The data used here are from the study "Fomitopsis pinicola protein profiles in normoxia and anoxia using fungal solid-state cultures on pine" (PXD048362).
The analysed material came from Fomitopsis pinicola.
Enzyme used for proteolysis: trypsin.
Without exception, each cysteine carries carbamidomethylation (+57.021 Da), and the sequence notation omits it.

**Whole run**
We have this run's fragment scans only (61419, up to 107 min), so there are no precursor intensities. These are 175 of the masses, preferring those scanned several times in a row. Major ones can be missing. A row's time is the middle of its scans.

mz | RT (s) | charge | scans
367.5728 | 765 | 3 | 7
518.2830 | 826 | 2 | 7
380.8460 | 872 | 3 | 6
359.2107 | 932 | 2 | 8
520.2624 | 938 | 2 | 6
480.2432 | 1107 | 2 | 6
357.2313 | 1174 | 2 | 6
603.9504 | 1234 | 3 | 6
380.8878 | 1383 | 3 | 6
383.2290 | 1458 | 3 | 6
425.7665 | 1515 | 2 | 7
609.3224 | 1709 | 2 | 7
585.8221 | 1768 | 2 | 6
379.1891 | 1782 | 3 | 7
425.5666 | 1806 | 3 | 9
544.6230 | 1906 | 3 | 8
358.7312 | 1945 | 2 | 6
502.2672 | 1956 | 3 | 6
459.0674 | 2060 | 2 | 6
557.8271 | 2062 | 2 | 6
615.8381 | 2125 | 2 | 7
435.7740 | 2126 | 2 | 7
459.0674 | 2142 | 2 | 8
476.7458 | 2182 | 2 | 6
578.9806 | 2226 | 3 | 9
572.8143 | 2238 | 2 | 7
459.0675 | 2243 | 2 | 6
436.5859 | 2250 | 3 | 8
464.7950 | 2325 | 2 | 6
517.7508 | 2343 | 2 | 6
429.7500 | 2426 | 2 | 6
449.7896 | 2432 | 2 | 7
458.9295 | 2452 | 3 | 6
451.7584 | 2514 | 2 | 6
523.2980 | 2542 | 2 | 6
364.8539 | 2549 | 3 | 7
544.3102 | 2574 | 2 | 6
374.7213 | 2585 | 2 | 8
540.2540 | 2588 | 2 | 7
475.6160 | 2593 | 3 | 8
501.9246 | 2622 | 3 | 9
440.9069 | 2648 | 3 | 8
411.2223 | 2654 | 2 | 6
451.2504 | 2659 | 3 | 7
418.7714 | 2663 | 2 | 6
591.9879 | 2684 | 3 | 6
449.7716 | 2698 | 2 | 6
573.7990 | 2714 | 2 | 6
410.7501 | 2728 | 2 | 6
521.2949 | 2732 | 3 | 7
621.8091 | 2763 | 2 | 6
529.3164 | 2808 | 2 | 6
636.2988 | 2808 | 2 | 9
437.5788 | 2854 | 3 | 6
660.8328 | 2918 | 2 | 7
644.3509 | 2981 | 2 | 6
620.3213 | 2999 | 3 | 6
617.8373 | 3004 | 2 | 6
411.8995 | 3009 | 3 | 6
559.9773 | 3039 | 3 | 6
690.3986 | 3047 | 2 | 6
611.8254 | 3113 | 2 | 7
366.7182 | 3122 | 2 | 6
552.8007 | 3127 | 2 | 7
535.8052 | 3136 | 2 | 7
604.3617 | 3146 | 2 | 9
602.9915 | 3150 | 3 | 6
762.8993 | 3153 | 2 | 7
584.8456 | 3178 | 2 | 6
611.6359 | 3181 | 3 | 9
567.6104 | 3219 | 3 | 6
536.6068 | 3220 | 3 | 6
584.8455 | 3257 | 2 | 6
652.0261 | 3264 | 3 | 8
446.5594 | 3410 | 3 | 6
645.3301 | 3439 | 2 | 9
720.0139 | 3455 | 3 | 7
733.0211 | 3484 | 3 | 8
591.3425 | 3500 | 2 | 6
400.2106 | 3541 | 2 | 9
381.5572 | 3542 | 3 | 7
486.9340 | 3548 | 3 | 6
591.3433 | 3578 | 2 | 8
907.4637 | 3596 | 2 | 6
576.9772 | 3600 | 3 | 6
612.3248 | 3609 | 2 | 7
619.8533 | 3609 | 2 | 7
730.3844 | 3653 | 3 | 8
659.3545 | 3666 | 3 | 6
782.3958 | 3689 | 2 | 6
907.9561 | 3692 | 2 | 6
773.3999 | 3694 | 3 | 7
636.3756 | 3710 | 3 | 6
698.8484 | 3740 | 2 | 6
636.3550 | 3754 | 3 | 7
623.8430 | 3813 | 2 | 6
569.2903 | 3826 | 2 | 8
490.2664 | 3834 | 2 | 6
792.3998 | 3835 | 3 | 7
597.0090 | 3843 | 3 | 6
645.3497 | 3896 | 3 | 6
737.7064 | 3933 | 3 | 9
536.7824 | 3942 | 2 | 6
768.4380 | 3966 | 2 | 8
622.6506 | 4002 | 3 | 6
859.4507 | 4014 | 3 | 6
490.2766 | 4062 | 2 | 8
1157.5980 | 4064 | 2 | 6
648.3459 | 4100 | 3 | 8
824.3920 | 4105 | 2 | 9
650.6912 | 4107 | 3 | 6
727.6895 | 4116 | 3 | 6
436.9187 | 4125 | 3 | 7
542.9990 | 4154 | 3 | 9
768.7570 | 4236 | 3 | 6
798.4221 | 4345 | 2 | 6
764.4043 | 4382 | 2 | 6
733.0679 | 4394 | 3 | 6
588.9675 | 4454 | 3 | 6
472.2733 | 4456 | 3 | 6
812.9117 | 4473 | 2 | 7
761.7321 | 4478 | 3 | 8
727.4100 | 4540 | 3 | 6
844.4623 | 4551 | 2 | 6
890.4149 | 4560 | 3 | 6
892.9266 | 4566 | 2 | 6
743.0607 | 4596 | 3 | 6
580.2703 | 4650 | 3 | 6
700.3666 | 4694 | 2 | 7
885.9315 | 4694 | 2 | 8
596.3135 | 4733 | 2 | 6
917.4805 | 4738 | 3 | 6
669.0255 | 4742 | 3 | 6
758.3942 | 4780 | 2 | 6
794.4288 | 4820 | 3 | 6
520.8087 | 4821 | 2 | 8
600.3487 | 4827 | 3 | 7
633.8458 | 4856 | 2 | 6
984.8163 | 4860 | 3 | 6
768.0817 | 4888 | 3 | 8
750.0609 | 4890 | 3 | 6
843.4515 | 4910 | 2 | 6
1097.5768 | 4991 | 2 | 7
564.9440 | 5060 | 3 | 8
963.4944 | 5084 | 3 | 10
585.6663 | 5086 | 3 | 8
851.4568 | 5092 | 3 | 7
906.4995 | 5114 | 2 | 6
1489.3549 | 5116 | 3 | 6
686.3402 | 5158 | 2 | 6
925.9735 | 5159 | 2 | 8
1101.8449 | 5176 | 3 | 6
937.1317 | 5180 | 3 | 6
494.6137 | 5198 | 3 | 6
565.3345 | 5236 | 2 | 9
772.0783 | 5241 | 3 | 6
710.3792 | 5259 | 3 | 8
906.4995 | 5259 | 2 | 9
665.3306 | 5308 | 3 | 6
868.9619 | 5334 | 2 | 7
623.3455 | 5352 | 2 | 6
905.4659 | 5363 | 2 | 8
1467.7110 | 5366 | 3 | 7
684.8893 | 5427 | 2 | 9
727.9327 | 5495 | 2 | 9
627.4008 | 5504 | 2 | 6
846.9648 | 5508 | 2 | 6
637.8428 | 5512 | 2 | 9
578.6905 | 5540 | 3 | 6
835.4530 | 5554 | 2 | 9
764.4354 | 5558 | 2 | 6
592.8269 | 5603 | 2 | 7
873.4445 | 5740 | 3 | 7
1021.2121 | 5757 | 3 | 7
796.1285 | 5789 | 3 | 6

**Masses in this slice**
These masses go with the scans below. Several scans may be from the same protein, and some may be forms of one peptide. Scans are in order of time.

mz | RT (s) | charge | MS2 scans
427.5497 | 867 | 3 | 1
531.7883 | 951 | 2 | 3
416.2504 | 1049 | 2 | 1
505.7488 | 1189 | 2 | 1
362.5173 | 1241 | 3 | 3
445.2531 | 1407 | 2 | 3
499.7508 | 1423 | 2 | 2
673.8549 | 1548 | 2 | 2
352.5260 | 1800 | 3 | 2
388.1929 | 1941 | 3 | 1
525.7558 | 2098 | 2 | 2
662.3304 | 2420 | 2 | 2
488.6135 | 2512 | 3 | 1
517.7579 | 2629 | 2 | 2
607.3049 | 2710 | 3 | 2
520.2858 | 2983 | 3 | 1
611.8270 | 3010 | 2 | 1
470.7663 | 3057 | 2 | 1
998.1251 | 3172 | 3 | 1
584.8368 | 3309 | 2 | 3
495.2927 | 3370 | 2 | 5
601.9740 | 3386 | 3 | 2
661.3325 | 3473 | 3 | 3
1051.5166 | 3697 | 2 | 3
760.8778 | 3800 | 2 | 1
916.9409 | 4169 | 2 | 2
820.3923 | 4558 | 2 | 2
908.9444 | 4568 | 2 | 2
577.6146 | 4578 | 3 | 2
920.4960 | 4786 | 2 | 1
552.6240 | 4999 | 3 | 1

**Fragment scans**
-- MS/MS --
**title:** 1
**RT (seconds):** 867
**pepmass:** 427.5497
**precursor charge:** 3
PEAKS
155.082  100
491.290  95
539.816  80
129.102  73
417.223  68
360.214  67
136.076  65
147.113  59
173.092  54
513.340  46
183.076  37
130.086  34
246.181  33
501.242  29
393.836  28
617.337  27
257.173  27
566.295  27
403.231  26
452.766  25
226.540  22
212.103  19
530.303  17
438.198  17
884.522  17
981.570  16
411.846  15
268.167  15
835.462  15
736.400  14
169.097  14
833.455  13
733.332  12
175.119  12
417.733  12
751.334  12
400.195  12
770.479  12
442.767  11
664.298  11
Best candidate: NRETYSINQR 0.99
From: NAD-specific glutamate dehydrogenase (FOMPIDRAFT_1023833, S8E6H1, Fomitopsis schrenkii)
Peaks accounted for:
y1	175.119
y3	417.223
y4	530.303
y5	617.337
b3	400.195
b4	501.242
b5	664.298
b6	751.334
b6-H2O	733.332
immonium Y	136.076
Likely co-fragmented peptide: EAPPNEKPAVVK, 3+, precursor 426.91. Ions: y1 147.113, y2 246.181, y5 513.340, y7 770.479, y8 884.522, y9 981.570

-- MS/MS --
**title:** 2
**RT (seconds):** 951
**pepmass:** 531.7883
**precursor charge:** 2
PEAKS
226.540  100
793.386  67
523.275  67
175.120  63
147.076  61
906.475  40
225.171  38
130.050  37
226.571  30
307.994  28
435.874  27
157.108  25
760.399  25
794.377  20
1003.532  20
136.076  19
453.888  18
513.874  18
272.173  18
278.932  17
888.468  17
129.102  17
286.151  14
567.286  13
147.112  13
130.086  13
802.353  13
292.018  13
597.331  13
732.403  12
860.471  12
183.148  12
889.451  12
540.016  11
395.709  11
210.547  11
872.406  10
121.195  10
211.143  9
Best candidate: RLPETYQR 0.99
From: NAD-specific glutamate dehydrogenase (FOMPIDRAFT_1023833, S8E6H1, Fomitopsis schrenkii)
Peaks accounted for:
y1	175.120
y4	567.286
y6	793.386
y7	906.475
b5	597.331
b6	760.399
b7	888.468
y1-H2O	157.108
y2-NH3	286.151
y7-NH3	889.451
a6	732.403
a7	860.471
parent-NH3^2+	523.275
immonium Y	136.076

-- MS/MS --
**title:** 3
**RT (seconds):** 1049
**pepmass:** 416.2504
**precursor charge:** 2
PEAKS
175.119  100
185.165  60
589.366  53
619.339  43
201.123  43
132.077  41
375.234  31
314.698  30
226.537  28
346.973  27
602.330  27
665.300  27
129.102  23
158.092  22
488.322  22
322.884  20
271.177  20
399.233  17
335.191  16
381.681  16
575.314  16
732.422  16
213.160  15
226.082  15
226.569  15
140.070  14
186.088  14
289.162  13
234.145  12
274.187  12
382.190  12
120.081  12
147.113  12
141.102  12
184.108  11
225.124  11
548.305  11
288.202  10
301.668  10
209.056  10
Best candidate: VLANVTSK 0.99
From: NAD-specific glutamate dehydrogenase (FOMPIDRAFT_1023833, S8E6H1, Fomitopsis schrenkii)
Peaks accounted for:
y1	147.113
y2	234.145
y3	335.191
y5	548.305
y6	619.339
y7	732.422
b2	213.160
y1-H2O	129.102
a2	185.165

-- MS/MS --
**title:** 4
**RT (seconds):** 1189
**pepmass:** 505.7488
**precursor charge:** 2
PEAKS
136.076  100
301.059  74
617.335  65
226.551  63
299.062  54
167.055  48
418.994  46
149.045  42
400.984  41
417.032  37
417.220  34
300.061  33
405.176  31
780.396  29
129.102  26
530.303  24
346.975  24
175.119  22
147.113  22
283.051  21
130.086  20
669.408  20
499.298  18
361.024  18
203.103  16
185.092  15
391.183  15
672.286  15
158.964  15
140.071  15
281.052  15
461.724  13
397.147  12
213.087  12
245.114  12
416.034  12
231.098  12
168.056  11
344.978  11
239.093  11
Compared with scan 1, the neutral mass is about 270.14 Da lighter. Recurring here: scan 1's y1, y3, y4 and y5. Shifted by that mass: that scan's b4 to 231.098 (b2 here).
Best candidate: ETYSINQR 0.99
From: NAD-specific glutamate dehydrogenase (FOMPIDRAFT_1023833, S8E6H1, Fomitopsis schrenkii)
Peaks accounted for:
y1	175.119
y3	417.220
y4	530.303
y5	617.335
y6	780.396
b2	231.098
b2-H2O	213.087
a2	203.103
immonium Y	136.076

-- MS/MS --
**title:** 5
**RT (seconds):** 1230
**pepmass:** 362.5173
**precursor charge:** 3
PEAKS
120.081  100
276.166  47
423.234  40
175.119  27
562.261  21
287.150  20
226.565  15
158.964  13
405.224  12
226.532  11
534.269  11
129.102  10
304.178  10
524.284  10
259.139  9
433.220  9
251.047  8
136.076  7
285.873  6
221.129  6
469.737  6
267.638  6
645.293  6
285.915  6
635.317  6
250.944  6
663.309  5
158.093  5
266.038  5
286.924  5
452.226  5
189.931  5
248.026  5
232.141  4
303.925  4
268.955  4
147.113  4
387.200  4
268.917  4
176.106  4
Best candidate: FREETFTR 0.99
From: NAD-specific glutamate dehydrogenase (FOMPIDRAFT_1023833, S8E6H1, Fomitopsis schrenkii)
Peaks accounted for:
y1	175.119
y2	276.166
y3	423.234
y4	524.284
y7^2+	469.737
b2	304.178
b3	433.220
b4	562.261
b5	663.309
y1-NH3	158.093
y2-NH3	259.139
y5-H2O	635.317
b2-NH3	287.150
b5-H2O	645.293
a3	405.224
a4	534.269
immonium F	120.081

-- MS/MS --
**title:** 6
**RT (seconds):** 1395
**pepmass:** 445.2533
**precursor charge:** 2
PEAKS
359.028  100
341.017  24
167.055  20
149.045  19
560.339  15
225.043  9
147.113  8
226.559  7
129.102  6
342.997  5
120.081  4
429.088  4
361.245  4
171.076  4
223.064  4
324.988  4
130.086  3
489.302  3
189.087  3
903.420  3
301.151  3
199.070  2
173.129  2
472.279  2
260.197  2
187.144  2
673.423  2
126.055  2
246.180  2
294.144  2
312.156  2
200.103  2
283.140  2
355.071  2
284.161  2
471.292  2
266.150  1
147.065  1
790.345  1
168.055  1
Best candidate: ESIAQTIK 0.99
From: NAD-specific glutamate dehydrogenase (FOMPIDRAFT_1023833, S8E6H1, Fomitopsis schrenkii)
Peaks accounted for:
y1	147.113
y2	260.197
y3	361.245
y4	489.302
y5	560.339
y6	673.423
y1-H2O	129.102
y1-NH3	130.086
y4-H2O	471.292
y4-NH3	472.279
b2-H2O	199.070
b3-H2O	312.156
a2	189.087

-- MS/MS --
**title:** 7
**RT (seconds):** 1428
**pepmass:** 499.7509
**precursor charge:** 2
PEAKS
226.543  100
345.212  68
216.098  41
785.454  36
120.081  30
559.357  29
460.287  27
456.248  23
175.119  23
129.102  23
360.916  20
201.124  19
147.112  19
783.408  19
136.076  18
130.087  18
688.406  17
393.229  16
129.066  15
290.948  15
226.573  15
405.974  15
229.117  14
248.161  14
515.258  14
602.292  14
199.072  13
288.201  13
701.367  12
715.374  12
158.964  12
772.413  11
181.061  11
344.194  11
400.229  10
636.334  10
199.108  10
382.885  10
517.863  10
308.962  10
Best candidate: TNFYQPTK 0.99
From: NAD-specific glutamate dehydrogenase (FOMPIDRAFT_1023833, S8E6H1, Fomitopsis schrenkii)
Peaks accounted for:
y1	147.112
y2	248.161
y3	345.212
y5	636.334
y6	783.408
b2	216.098
y1-H2O	129.102
y1-NH3	130.087
y4-NH3	456.248
b2-NH3	199.072
immonium F	120.081
immonium Y	136.076
Likely co-fragmented peptide: RKDDISPEVSVVR, 3+, precursor 500.61. Ions: y1 175.119, b3 400.229, y4 460.287, b4 515.258, y5 559.357, b6 715.374, y7 785.454

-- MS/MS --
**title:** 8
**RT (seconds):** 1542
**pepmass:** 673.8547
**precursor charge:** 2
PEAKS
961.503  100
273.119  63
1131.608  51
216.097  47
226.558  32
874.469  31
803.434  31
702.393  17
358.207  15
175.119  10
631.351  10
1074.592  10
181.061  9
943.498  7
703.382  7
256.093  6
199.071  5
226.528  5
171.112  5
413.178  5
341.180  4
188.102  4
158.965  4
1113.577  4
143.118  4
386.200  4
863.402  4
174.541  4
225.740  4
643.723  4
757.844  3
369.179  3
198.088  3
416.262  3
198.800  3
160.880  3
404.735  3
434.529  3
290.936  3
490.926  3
Best candidate: SQGISATASQQLR 0.99
From: NAD-specific glutamate dehydrogenase (FOMPIDRAFT_1023833, S8E6H1, Fomitopsis schrenkii)
Peaks accounted for:
y1	175.119
y3	416.262
y5	631.351
y6	702.393
y7	803.434
y8	874.469
y9	961.503
y10	1074.592
y11	1131.608
b2	216.097
b3	273.119
b4	386.200
y9-H2O	943.498
b2-H2O	198.088
b2-NH3	199.071
b3-NH3	256.093
b4-NH3	369.179
a2	188.102
a4	358.207
int. GI-CO	143.118
int. GI	171.112

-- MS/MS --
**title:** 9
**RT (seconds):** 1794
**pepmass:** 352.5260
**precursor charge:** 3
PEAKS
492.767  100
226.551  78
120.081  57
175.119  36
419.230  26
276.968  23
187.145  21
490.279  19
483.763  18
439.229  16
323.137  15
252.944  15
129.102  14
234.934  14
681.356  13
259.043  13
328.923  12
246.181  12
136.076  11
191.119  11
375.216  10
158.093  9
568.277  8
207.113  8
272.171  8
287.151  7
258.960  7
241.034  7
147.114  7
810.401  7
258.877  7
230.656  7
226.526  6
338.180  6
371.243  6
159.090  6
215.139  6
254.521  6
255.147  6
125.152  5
Best candidate: AFRLETYR 0.99
From: NAD-specific glutamate dehydrogenase (FOMPIDRAFT_1023833, S8E6H1, Fomitopsis schrenkii)
Peaks accounted for:
y1	175.119
y2	338.180
y3	439.229
y4	568.277
y5	681.356
y6^2+	419.230
y7^2+	492.767
b3	375.216
y1-NH3	158.093
y7-H2O^2+	483.763
a2	191.119
immonium F	120.081
immonium Y	136.076

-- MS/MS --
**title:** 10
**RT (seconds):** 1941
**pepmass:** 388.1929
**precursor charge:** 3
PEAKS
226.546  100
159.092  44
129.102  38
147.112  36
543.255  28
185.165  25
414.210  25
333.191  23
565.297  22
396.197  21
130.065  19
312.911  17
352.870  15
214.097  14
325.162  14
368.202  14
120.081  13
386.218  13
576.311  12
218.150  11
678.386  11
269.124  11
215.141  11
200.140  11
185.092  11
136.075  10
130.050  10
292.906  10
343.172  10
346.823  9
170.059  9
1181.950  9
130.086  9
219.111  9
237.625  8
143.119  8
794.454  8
Best candidate: ERGAETWWK 0.99
From: NAD-specific glutamate dehydrogenase (FOMPIDRAFT_1023833, S8E6H1, Fomitopsis schrenkii)
Peaks accounted for:
y1	147.112
y2	333.191
b3	343.172
b4	414.210
b5	543.255
y1-H2O	129.102
y1-NH3	130.086
b2-NH3	269.124
b3-H2O	325.162
b4-H2O	396.197
immonium W	159.092

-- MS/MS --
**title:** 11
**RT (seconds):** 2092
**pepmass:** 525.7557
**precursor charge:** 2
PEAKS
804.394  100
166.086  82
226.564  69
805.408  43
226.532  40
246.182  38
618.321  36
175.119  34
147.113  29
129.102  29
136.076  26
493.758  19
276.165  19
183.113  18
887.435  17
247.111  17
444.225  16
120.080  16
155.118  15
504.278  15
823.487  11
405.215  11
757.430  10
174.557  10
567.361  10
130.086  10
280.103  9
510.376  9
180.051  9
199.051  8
Best candidate: VM[Oxidation]WNVETR 0.99
From: NAD-specific glutamate dehydrogenase (FOMPIDRAFT_1023833, S8E6H1, Fomitopsis schrenkii)
Peaks accounted for:
y1	175.119
y2	276.165
y4	504.278
y5	618.321
y6	804.394
b2	247.111
y7-CH4SO	887.435
b2-CH4SO	183.113
parent-CH4SO^2+	493.758

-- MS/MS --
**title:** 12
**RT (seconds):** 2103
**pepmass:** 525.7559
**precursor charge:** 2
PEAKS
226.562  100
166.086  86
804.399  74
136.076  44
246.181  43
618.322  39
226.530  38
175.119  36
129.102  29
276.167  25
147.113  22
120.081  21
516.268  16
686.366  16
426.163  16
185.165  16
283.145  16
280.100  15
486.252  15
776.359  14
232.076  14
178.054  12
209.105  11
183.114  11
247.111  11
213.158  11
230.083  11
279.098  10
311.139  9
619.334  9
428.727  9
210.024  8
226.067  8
Same precursor as scan 11 and at about the same time. The peaks in common include that scan's b2, y1, y2, y5 and y6.
Best candidate: VM[Oxidation]WNVETR 0.98
From: NAD-specific glutamate dehydrogenase (FOMPIDRAFT_1023833, S8E6H1, Fomitopsis schrenkii)
Peaks accounted for:
y1	175.119
y2	276.167
y5	618.322
y6	804.399
b2	247.111
b2-CH4SO	183.114

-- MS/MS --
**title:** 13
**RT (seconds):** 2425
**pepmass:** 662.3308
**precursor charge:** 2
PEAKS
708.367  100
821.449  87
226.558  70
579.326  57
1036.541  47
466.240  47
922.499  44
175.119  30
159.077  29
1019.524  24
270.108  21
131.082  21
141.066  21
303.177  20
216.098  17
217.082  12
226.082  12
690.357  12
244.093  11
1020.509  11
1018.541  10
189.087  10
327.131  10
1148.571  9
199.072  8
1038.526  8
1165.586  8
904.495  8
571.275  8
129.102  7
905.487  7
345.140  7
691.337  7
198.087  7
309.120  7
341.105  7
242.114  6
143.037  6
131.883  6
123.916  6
Best candidate: ASENTLELYQR 0.99
From: NAD-specific glutamate dehydrogenase (FOMPIDRAFT_1023833, S8E6H1, Fomitopsis schrenkii)
Peaks accounted for:
y1	175.119
y2	303.177
y3	466.240
y4	579.326
y5	708.367
y6	821.449
y7	922.499
y8	1036.541
y9	1165.586
b2	159.077
y5-H2O	690.357
y5-NH3	691.337
y7-H2O	904.495
y8-NH3	1019.524
b2-H2O	141.066
b3-H2O	270.108
a2	131.082
int. SE-CO	189.087
int. NT-H2O	198.087
int. SE-H2O	199.072
int. NT	216.098
int. SE	217.082
int. EN-H2O	226.082
int. EN	244.093
int. ENT-H2O	327.131
int. ENT	345.140

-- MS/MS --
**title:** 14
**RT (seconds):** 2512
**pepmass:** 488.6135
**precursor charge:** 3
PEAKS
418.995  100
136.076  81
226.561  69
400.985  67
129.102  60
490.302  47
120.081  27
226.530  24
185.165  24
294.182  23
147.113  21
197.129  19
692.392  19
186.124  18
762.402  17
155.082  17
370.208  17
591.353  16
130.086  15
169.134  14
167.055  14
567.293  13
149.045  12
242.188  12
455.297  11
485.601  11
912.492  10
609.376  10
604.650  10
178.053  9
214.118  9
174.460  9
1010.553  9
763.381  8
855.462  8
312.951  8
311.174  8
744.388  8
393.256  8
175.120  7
Best candidate: IKNVPGYTTPVFK 0.99
From: NAD-specific glutamate dehydrogenase (FOMPIDRAFT_1023833, S8E6H1, Fomitopsis schrenkii)
Peaks accounted for:
y1	147.113
y2	294.182
y3	393.256
y3^2+	197.129
y4	490.302
y5	591.353
y6	692.392
y7	855.462
y8	912.492
y10^3+	370.208
b2	242.188
b4	455.297
b6	609.376
y1-H2O	129.102
y1-NH3	130.086
int. NVP	311.174
immonium F	120.081
immonium Y	136.076

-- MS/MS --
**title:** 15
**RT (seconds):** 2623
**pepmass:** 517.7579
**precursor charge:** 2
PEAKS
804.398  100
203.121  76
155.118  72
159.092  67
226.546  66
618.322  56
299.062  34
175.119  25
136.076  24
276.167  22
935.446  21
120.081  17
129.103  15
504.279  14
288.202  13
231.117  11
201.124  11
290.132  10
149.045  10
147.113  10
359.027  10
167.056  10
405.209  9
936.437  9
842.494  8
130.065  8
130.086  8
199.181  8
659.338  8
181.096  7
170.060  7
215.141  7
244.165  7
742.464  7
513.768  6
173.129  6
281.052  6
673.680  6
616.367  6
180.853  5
Relative to scan 11, the neutral mass is about 16.00 Da lighter. Shared peaks include scan 11's y1, y2, y4, y5 and y6. Shifted by that mass: that scan's b2 to 231.117.
Best candidate: VMWNVETR 0.99
From: NAD-specific glutamate dehydrogenase (FOMPIDRAFT_1023833, S8E6H1, Fomitopsis schrenkii)
Peaks accounted for:
y1	175.119
y2	276.167
y3	405.209
y4	504.279
y5	618.322
y6	804.398
y7	935.446
b2	231.117
a2	203.121
immonium W	159.092

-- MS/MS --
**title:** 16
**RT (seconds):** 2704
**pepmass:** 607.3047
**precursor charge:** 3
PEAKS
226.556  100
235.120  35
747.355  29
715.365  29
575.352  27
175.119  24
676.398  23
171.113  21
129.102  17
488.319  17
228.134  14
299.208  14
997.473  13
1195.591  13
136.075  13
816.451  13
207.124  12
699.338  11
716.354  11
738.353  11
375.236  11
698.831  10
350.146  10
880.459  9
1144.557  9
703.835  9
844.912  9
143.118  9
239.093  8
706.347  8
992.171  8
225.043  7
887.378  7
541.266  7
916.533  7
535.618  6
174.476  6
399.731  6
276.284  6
Best candidate: LGGVPHDTYGM[Oxidation]TSLSIR 0.99
From: NAD-specific glutamate dehydrogenase (FOMPIDRAFT_1023833, S8E6H1, Fomitopsis schrenkii)
Peaks accounted for:
y1	175.119
y3	375.236
y4	488.319
y5	575.352
y6	676.398
y8	880.459
y10	1144.557
y12^2+	698.831
y13^2+	747.355
b2	171.113
b3	228.134
b10	997.473
y11-CH4SO	1195.591
y13-H2O^2+	738.353
y16-H2O^2+	844.912
a2	143.118
int. PH-CO	207.124
int. PH	235.120
int. PHD	350.146
immonium Y	136.075
y12^2+ isotope	699.338

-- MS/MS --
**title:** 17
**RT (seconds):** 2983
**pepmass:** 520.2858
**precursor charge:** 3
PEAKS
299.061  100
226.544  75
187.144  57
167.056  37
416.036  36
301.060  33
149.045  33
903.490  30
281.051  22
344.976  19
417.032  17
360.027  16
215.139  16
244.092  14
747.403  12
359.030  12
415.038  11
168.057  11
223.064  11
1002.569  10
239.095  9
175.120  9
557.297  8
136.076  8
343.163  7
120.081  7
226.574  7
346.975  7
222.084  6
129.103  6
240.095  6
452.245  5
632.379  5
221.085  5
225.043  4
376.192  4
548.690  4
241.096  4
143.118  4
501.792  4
Best candidate: TLVDQVGVDELSKR 0.90
From: NAD-specific glutamate dehydrogenase (FOMPIDRAFT_1023833, S8E6H1, Fomitopsis schrenkii)
Peaks accounted for:
y1	175.120
y5	632.379
y6	747.403
y8	903.490
y8^2+	452.245
y9	1002.569
y9^2+	501.792
b2	215.139
b5	557.297
a2	187.144
int. VDQ	343.163

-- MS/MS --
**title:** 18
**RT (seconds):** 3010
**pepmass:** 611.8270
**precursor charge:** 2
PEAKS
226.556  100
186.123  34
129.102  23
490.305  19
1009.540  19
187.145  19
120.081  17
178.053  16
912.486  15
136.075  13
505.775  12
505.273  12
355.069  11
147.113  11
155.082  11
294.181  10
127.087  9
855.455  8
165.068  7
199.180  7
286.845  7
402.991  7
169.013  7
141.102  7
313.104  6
Relative to scan 14, the neutral mass is about 241.18 Da lighter. Recurring here: scan 14's y1, y2, y4, y7 and y8.
Best candidate: NVPGYTTPVFK 0.99
From: NAD-specific glutamate dehydrogenase (FOMPIDRAFT_1023833, S8E6H1, Fomitopsis schrenkii)
Peaks accounted for:
y1	147.113
y2	294.181
y4	490.305
y7	855.455
y8	912.486
y9	1009.540
y9^2+	505.273
y1-H2O	129.102
a2	186.123
immonium F	120.081
immonium Y	136.075
y9^2+ isotope	505.775

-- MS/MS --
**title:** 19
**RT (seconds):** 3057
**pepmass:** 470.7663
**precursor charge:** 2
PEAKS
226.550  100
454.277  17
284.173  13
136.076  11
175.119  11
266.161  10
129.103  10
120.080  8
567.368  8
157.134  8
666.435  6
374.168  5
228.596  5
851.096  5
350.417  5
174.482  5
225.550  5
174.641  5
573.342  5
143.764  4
Best candidate: [Gln->pyro-Glu]-QYVLGIHK 0.99
From: NAD-specific glutamate dehydrogenase (FOMPIDRAFT_1023833, S8E6H1, Fomitopsis schrenkii)
Peaks accounted for:
y2	284.173
y4	454.277
y5	567.368
y6	666.435
b3	374.168
y1-H2O	129.103
y2-H2O	266.161
immonium Y	136.076

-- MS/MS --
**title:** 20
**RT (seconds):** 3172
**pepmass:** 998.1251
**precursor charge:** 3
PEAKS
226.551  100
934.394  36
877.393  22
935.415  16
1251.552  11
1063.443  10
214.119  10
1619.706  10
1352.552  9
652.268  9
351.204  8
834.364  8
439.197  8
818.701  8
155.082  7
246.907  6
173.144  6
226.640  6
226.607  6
Best candidate: VNEDGATFIHTSTPGLTSTEGPGATCESR 0.90
From: NAD-specific glutamate dehydrogenase (FOMPIDRAFT_1023833, S8E6H1, Fomitopsis schrenkii)
Peaks accounted for:
y5	652.268
y8	877.393
y8^2+	439.197
y9	934.394
y10	1063.443
y12	1251.552
y13	1352.552
y16	1619.706
b2	214.119
b8	834.364
int. PG	155.082

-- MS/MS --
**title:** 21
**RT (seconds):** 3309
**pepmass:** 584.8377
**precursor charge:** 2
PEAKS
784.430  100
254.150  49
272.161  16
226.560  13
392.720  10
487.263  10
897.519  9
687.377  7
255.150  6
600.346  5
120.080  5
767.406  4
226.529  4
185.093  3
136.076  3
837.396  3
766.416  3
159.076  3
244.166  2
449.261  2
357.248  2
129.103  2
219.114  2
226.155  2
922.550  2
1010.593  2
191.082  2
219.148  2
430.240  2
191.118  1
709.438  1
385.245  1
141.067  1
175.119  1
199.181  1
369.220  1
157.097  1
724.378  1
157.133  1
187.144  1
Best candidate: GTILPSLGASPR 0.99
From: NAD-specific glutamate dehydrogenase (FOMPIDRAFT_1023833, S8E6H1, Fomitopsis schrenkii)
Peaks accounted for:
y1	175.119
y4	430.240
y5	487.263
y6	600.346
y7	687.377
y8	784.430
y8^2+	392.720
y9^2+	449.261
y10	1010.593
b2	159.076
b3	272.161
b4	385.245
y8-H2O	766.416
y8-NH3	767.406
b2-H2O	141.067
b3-H2O	254.150
a3	244.166
a4	357.248
int. PS-CO	157.097
int. PS	185.093

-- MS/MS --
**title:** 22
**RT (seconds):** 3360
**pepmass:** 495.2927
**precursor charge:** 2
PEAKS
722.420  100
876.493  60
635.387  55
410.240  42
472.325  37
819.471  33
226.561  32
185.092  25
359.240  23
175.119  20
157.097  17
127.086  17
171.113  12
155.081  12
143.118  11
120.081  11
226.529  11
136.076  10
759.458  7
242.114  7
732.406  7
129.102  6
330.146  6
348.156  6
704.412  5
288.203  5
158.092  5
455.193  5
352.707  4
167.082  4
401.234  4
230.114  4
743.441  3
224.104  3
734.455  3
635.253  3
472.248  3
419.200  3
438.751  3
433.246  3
Best candidate: LGPSYLALR 0.99
From: NAD-specific glutamate dehydrogenase (FOMPIDRAFT_1023833, S8E6H1, Fomitopsis schrenkii)
Peaks accounted for:
y1	175.119
y2	288.203
y3	359.240
y4	472.325
y5	635.387
y6	722.420
y7	819.471
y7^2+	410.240
y8	876.493
y8^2+	438.751
b2	171.113
y1-NH3	158.092
y6-H2O	704.412
y6-H2O^2+	352.707
y7-H2O^2+	401.234
a2	143.118
int. GP-CO	127.086
int. GP	155.081
int. PS-CO	157.097
int. PS-H2O	167.082
int. PS	185.092
int. GPS-H2O	224.104
int. GPS	242.114
int. PSY-H2O	330.146
int. PSY	348.156
immonium Y	136.076

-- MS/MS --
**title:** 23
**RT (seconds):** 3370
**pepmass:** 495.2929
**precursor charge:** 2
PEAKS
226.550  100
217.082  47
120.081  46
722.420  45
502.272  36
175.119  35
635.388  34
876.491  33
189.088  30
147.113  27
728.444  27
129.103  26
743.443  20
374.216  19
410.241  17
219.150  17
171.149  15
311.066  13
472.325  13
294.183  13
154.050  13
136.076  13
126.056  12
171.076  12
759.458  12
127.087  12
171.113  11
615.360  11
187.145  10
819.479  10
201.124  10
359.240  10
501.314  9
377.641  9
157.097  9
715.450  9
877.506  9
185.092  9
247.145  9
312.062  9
Same precursor as scan 22 and at about the same time. The peaks in common include scan 22's y1, y3, y4, y5, y6, y7, y7^2+ and y8.
Best candidate: LGPSYLALR 0.99
From: NAD-specific glutamate dehydrogenase (FOMPIDRAFT_1023833, S8E6H1, Fomitopsis schrenkii)
Peaks accounted for:
y1	175.119
y3	359.240
y4	472.325
y5	635.388
y6	722.420
y7	819.479
y7^2+	410.241
y8	876.491
b2	171.113
immonium Y	136.076

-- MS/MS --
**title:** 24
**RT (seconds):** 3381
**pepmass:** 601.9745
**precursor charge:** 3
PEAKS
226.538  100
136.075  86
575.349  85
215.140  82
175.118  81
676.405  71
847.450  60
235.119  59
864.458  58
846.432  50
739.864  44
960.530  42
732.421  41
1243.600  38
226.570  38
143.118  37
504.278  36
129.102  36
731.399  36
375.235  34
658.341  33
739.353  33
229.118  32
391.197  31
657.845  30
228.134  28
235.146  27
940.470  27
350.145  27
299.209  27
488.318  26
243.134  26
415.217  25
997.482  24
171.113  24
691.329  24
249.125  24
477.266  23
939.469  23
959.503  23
Against scan 16, this peptide measures about 15.99 Da lighter. The peaks in common include scan 16's b2, b3, b10, y1, y3, y4, y5 and y6. Shifted by that mass, divided by the ion's charge: scan 16's y8 to 864.458, y13^2+ to 739.353.
Best candidate: LGGVPHDTYGMTSLSIR 0.99
From: NAD-specific glutamate dehydrogenase (FOMPIDRAFT_1023833, S8E6H1, Fomitopsis schrenkii)
Peaks accounted for:
y1	175.118
y3	375.235
y4	488.318
y5	575.349
y6	676.405
y8	864.458
y11	1243.600
y13^2+	739.353
b2	171.113
b3	228.134
b10	997.482
a2	143.118
int. PH	235.119
int. PHD	350.145
immonium Y	136.075

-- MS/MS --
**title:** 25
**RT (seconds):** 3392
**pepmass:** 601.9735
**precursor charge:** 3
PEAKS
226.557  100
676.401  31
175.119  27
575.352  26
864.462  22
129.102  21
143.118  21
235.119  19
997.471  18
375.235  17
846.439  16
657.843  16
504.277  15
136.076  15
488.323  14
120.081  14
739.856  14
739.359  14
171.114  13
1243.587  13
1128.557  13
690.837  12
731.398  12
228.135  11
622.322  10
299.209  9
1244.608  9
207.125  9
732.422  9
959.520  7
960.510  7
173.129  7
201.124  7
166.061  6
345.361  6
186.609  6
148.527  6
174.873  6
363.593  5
The same precursor as scan 24 and at about the same time. The peaks in common include that scan's y1, y3, y4, y5, y6, y8, y11 and y13^2+.
Best candidate: LGGVPHDTYGMTSLSIR 0.99
From: NAD-specific glutamate dehydrogenase (FOMPIDRAFT_1023833, S8E6H1, Fomitopsis schrenkii)
Peaks accounted for:
y1	175.119
y3	375.235
y4	488.323
y5	575.352
y6	676.401
y8	864.462
y10	1128.557
y11	1243.587
y12^2+	690.837
y13^2+	739.359
b2	171.114
b3	228.135
b10	997.471
y8-H2O	846.439
a2	143.118
int. SL-CO	173.129
int. SL	201.124
int. PH-CO	207.125
int. PH	235.119
immonium Y	136.076
y13^2+ isotope	739.856

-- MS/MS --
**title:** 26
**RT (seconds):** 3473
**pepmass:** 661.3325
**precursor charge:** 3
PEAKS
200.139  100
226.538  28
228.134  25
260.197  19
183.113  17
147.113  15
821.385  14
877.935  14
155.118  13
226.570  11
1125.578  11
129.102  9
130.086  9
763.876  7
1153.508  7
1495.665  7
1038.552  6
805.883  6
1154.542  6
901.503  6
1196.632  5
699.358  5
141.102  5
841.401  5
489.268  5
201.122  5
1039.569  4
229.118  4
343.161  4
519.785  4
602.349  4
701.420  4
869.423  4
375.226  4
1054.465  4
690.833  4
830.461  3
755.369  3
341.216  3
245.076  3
Best candidate: NILDESNASHAEVLNDIK 0.99
From: NAD-specific glutamate dehydrogenase (FOMPIDRAFT_1023833, S8E6H1, Fomitopsis schrenkii)
Peaks accounted for:
y1	147.113
y2	260.197
y3	375.226
y4	489.268
y5	602.349
y6	701.420
y7	830.461
y8	901.503
y9	1038.552
y9^2+	519.785
y10	1125.578
y11	1196.632
y13^2+	699.358
y14^2+	763.876
y15^2+	821.385
y16^2+	877.935
b2	228.134
b3	341.216
b13^2+	690.833
y1-H2O	129.102
y1-NH3	130.086
y14-NH3^2+	755.369
y16-NH3^2+	869.423
a2	200.139
int. LD-CO	201.122
int. LD	229.118
int. DE	245.076
int. LND	343.161

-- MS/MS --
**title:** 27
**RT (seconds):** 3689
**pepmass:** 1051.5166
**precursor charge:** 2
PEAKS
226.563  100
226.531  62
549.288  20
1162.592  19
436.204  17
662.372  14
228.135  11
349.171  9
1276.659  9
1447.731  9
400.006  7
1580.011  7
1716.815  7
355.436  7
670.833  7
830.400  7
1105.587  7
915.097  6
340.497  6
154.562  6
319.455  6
Best candidate: VQTGGPDGDLGSNEILLSSDK 0.99
From: NAD-specific glutamate dehydrogenase (FOMPIDRAFT_1023833, S8E6H1, Fomitopsis schrenkii)
Peaks accounted for:
y3	349.171
y4	436.204
y5	549.288
y6	662.372
y10	1105.587
y11	1162.592
y14	1447.731
y16^2+	830.400
y17	1716.815
b2	228.135

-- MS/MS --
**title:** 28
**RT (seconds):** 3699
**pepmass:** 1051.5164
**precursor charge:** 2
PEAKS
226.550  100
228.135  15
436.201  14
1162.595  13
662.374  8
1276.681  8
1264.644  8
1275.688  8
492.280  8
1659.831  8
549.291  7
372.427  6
The same precursor as scan 27 and at about the same time. Recurring here: scan 27's b2, y4, y5, y6 and y11.
Best candidate: VQTGGPDGDLGSNEILLSSDK 0.90
From: NAD-specific glutamate dehydrogenase (FOMPIDRAFT_1023833, S8E6H1, Fomitopsis schrenkii)
Peaks accounted for:
y4	436.201
y5	549.291
y6	662.374
y11	1162.595
y12	1275.688
y16	1659.831
b2	228.135
y12 isotope	1276.681

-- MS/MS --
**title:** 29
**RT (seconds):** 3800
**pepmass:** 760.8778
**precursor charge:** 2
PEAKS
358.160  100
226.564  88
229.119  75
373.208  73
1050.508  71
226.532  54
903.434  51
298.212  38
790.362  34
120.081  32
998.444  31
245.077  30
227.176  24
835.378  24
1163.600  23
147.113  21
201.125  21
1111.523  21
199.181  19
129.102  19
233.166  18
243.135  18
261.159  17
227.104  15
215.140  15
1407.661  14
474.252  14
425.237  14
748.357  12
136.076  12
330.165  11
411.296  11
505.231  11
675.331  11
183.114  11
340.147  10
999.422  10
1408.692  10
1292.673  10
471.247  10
Best candidate: IDELFLDNSTPEK 0.99
From: NAD-specific glutamate dehydrogenase (FOMPIDRAFT_1023833, S8E6H1, Fomitopsis schrenkii)
Peaks accounted for:
y1	147.113
y3	373.208
y4	474.252
y6	675.331
y7	790.362
y8	903.434
y9	1050.508
y10	1163.600
y12	1407.661
b2	229.119
b3	358.160
b4	471.247
y1-H2O	129.102
b3-H2O	340.147
a2	201.125
a3	330.165
int. EL-CO	215.140
int. PE	227.104
int. LF-CO	233.166
int. EL	243.135
int. DE	245.077
int. LF	261.159
int. DELF	505.231
immonium F	120.081

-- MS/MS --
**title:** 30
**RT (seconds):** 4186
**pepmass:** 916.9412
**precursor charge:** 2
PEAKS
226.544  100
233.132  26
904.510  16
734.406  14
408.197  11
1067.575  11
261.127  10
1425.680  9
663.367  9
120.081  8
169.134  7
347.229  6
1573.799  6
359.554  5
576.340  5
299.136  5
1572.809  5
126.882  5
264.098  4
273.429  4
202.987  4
Best candidate: M[Oxidation]LFDENYGLASTQSLK 0.99
From: NAD-specific glutamate dehydrogenase (FOMPIDRAFT_1023833, S8E6H1, Fomitopsis schrenkii)
Peaks accounted for:
y3	347.229
y5	576.340
y6	663.367
y7	734.406
y9	904.510
y10	1067.575
y13	1425.680
b2	261.127
b3	408.197
a2	233.132
immonium F	120.081

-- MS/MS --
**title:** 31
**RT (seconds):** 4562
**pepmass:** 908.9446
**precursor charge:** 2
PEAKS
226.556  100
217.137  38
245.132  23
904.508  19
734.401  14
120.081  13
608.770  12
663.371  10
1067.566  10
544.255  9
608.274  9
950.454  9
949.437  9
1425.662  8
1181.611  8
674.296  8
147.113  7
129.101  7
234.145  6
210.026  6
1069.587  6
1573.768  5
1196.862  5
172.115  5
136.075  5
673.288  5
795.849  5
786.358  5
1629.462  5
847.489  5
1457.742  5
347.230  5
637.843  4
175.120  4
Against scan 30, this peptide measures about 15.99 Da lighter. Shared peaks include that scan's y3, y6, y7, y9, y10 and y13. Moved by the same mass: that scan's b2 to 245.132.
Best candidate: MLFDENYGLASTQSLK 0.99
From: NAD-specific glutamate dehydrogenase (FOMPIDRAFT_1023833, S8E6H1, Fomitopsis schrenkii)
Peaks accounted for:
y1	147.113
y3	347.230
y6	663.371
y7	734.401
y8	847.489
y9	904.508
y10	1067.566
y11	1181.611
y13	1425.662
b2	245.132
y1-H2O	129.101
a2	217.137
immonium F	120.081
immonium Y	136.075

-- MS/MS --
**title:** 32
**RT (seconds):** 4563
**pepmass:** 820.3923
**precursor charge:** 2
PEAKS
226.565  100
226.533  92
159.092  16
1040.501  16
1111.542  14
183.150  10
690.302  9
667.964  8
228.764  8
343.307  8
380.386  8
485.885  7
Best candidate: ITENAAAEFSCIWK 0.60 / other 0.40
From: NAD-specific glutamate dehydrogenase (FOMPIDRAFT_1023833, S8E6H1, Fomitopsis schrenkii), if the peptide is right
Peaks accounted for:
y8	1040.501
y9	1111.542
immonium W	159.092

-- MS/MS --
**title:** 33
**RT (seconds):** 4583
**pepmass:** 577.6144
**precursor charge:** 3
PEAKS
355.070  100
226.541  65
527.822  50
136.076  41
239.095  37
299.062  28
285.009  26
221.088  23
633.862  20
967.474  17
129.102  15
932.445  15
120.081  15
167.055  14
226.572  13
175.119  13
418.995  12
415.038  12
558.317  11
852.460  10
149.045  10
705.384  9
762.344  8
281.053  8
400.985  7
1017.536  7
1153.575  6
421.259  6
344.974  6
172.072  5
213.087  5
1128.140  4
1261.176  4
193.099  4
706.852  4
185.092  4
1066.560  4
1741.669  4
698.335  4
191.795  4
Best candidate: YGVNGSSVDFFHFVR 0.99
From: NAD-specific glutamate dehydrogenase (FOMPIDRAFT_1023833, S8E6H1, Fomitopsis schrenkii)
Peaks accounted for:
y1	175.119
y3	421.259
y4	558.317
y5	705.384
y6	852.460
y7	967.474
y8	1066.560
y9	1153.575
a2	193.099
immonium F	120.081
immonium Y	136.076

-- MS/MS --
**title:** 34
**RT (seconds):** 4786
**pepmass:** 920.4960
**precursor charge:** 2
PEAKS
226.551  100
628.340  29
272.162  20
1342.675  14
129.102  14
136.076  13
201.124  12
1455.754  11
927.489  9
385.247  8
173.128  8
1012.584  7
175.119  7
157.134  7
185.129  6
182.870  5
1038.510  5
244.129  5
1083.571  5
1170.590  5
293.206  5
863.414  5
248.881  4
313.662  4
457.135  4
Best candidate: TVAIIDGSGVLADPAGLDR 0.99
From: NAD-specific glutamate dehydrogenase (FOMPIDRAFT_1023833, S8E6H1, Fomitopsis schrenkii)
Peaks accounted for:
y1	175.119
y6	628.340
y9	927.489
y11	1083.571
y12	1170.590
y14	1342.675
y15	1455.754
b2	201.124
b3	272.162
b4	385.247
a2	173.128
int. AI-CO	157.134
int. AI	185.129
int. SGV	244.129

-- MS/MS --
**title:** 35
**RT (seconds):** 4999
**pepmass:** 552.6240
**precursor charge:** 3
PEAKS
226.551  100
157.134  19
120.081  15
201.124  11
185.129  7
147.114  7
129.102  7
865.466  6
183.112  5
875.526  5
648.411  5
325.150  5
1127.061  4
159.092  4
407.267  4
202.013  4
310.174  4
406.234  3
Best candidate: ALFSSWVASHFIYK 0.80 / other 0.20
From: NAD-specific glutamate dehydrogenase (FOMPIDRAFT_1023833, S8E6H1, Fomitopsis schrenkii), if the peptide is right
Peaks accounted for:
y1	147.114
y2	310.174
y7	865.466
b2	185.129
y1-H2O	129.102
y3-NH3	406.234
a2	157.134
immonium F	120.081
immonium W	159.092

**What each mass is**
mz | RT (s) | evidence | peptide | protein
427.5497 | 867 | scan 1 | NRETYSINQR | NAD-specific glutamate dehydrogenase (S8E6H1)
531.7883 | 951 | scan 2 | RLPETYQR | NAD-specific glutamate dehydrogenase (S8E6H1)
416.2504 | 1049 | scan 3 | VLANVTSK | NAD-specific glutamate dehydrogenase (S8E6H1)
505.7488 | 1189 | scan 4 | ETYSINQR | NAD-specific glutamate dehydrogenase (S8E6H1)
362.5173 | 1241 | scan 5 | FREETFTR | NAD-specific glutamate dehydrogenase (S8E6H1)
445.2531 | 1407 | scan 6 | ESIAQTIK | NAD-specific glutamate dehydrogenase (S8E6H1)
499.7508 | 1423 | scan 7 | TNFYQPTK | NAD-specific glutamate dehydrogenase (S8E6H1)
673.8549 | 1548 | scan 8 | SQGISATASQQLR | NAD-specific glutamate dehydrogenase (S8E6H1)
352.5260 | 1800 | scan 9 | AFRLETYR | NAD-specific glutamate dehydrogenase (S8E6H1)
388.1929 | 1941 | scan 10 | ERGAETWWK | NAD-specific glutamate dehydrogenase (S8E6H1)
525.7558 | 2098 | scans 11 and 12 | VM[Oxidation]WNVETR | NAD-specific glutamate dehydrogenase (S8E6H1)
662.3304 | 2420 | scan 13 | ASENTLELYQR | NAD-specific glutamate dehydrogenase (S8E6H1)
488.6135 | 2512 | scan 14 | IKNVPGYTTPVFK | NAD-specific glutamate dehydrogenase (S8E6H1)
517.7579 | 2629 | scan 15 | VMWNVETR | NAD-specific glutamate dehydrogenase (S8E6H1)
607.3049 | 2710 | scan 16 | LGGVPHDTYGM[Oxidation]TSLSIR | NAD-specific glutamate dehydrogenase (S8E6H1)
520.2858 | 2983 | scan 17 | TLVDQVGVDELSKR | NAD-specific glutamate dehydrogenase (S8E6H1)
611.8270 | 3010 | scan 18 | NVPGYTTPVFK | NAD-specific glutamate dehydrogenase (S8E6H1)
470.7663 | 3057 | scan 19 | [Gln->pyro-Glu]-QYVLGIHK | NAD-specific glutamate dehydrogenase (S8E6H1)
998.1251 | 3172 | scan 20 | VNEDGATFIHTSTPGLTSTEGPGATCESR | NAD-specific glutamate dehydrogenase (S8E6H1)
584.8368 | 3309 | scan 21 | GTILPSLGASPR | NAD-specific glutamate dehydrogenase (S8E6H1)
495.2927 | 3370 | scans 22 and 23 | LGPSYLALR | NAD-specific glutamate dehydrogenase (S8E6H1)
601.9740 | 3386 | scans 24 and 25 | LGGVPHDTYGMTSLSIR | NAD-specific glutamate dehydrogenase (S8E6H1)
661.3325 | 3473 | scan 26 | NILDESNASHAEVLNDIK | NAD-specific glutamate dehydrogenase (S8E6H1)
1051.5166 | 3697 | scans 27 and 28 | VQTGGPDGDLGSNEILLSSDK | NAD-specific glutamate dehydrogenase (S8E6H1)
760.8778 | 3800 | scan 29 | IDELFLDNSTPEK | NAD-specific glutamate dehydrogenase (S8E6H1)
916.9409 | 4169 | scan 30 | M[Oxidation]LFDENYGLASTQSLK | NAD-specific glutamate dehydrogenase (S8E6H1)
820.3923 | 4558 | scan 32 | ITENAAAEFSCIWK (uncertain) | NAD-specific glutamate dehydrogenase (S8E6H1), if the peptide is right
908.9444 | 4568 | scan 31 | MLFDENYGLASTQSLK | NAD-specific glutamate dehydrogenase (S8E6H1)
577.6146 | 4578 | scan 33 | YGVNGSSVDFFHFVR | NAD-specific glutamate dehydrogenase (S8E6H1)
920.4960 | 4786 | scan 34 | TVAIIDGSGVLADPAGLDR | NAD-specific glutamate dehydrogenase (S8E6H1)
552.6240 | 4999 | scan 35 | ALFSSWVASHFIYK (uncertain) | NAD-specific glutamate dehydrogenase (S8E6H1), if the peptide is right

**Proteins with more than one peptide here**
- Scans 1, 2, 3, 4, 5, 6, 7, 8, 9, 10, 11, 12, 13, 14, 15, 16, 17, 18, 19, 20, 21, 22, 23, 24, 25, 26, 27, 28, 29, 30, 31, 33 and 34: 26 peptides of NAD-specific glutamate dehydrogenase (FOMPIDRAFT_1023833, S8E6H1, Fomitopsis schrenkii). These scans cover residues 22-34, 43-50, 114-176, 210-228, 358-384, 387-402, 478-485, 539-564, 575-586, 643-651, 662-686, 698-737, 972-992 and 1007-1021 of its 1025 residues. Scans 32 and 35 may belong here too.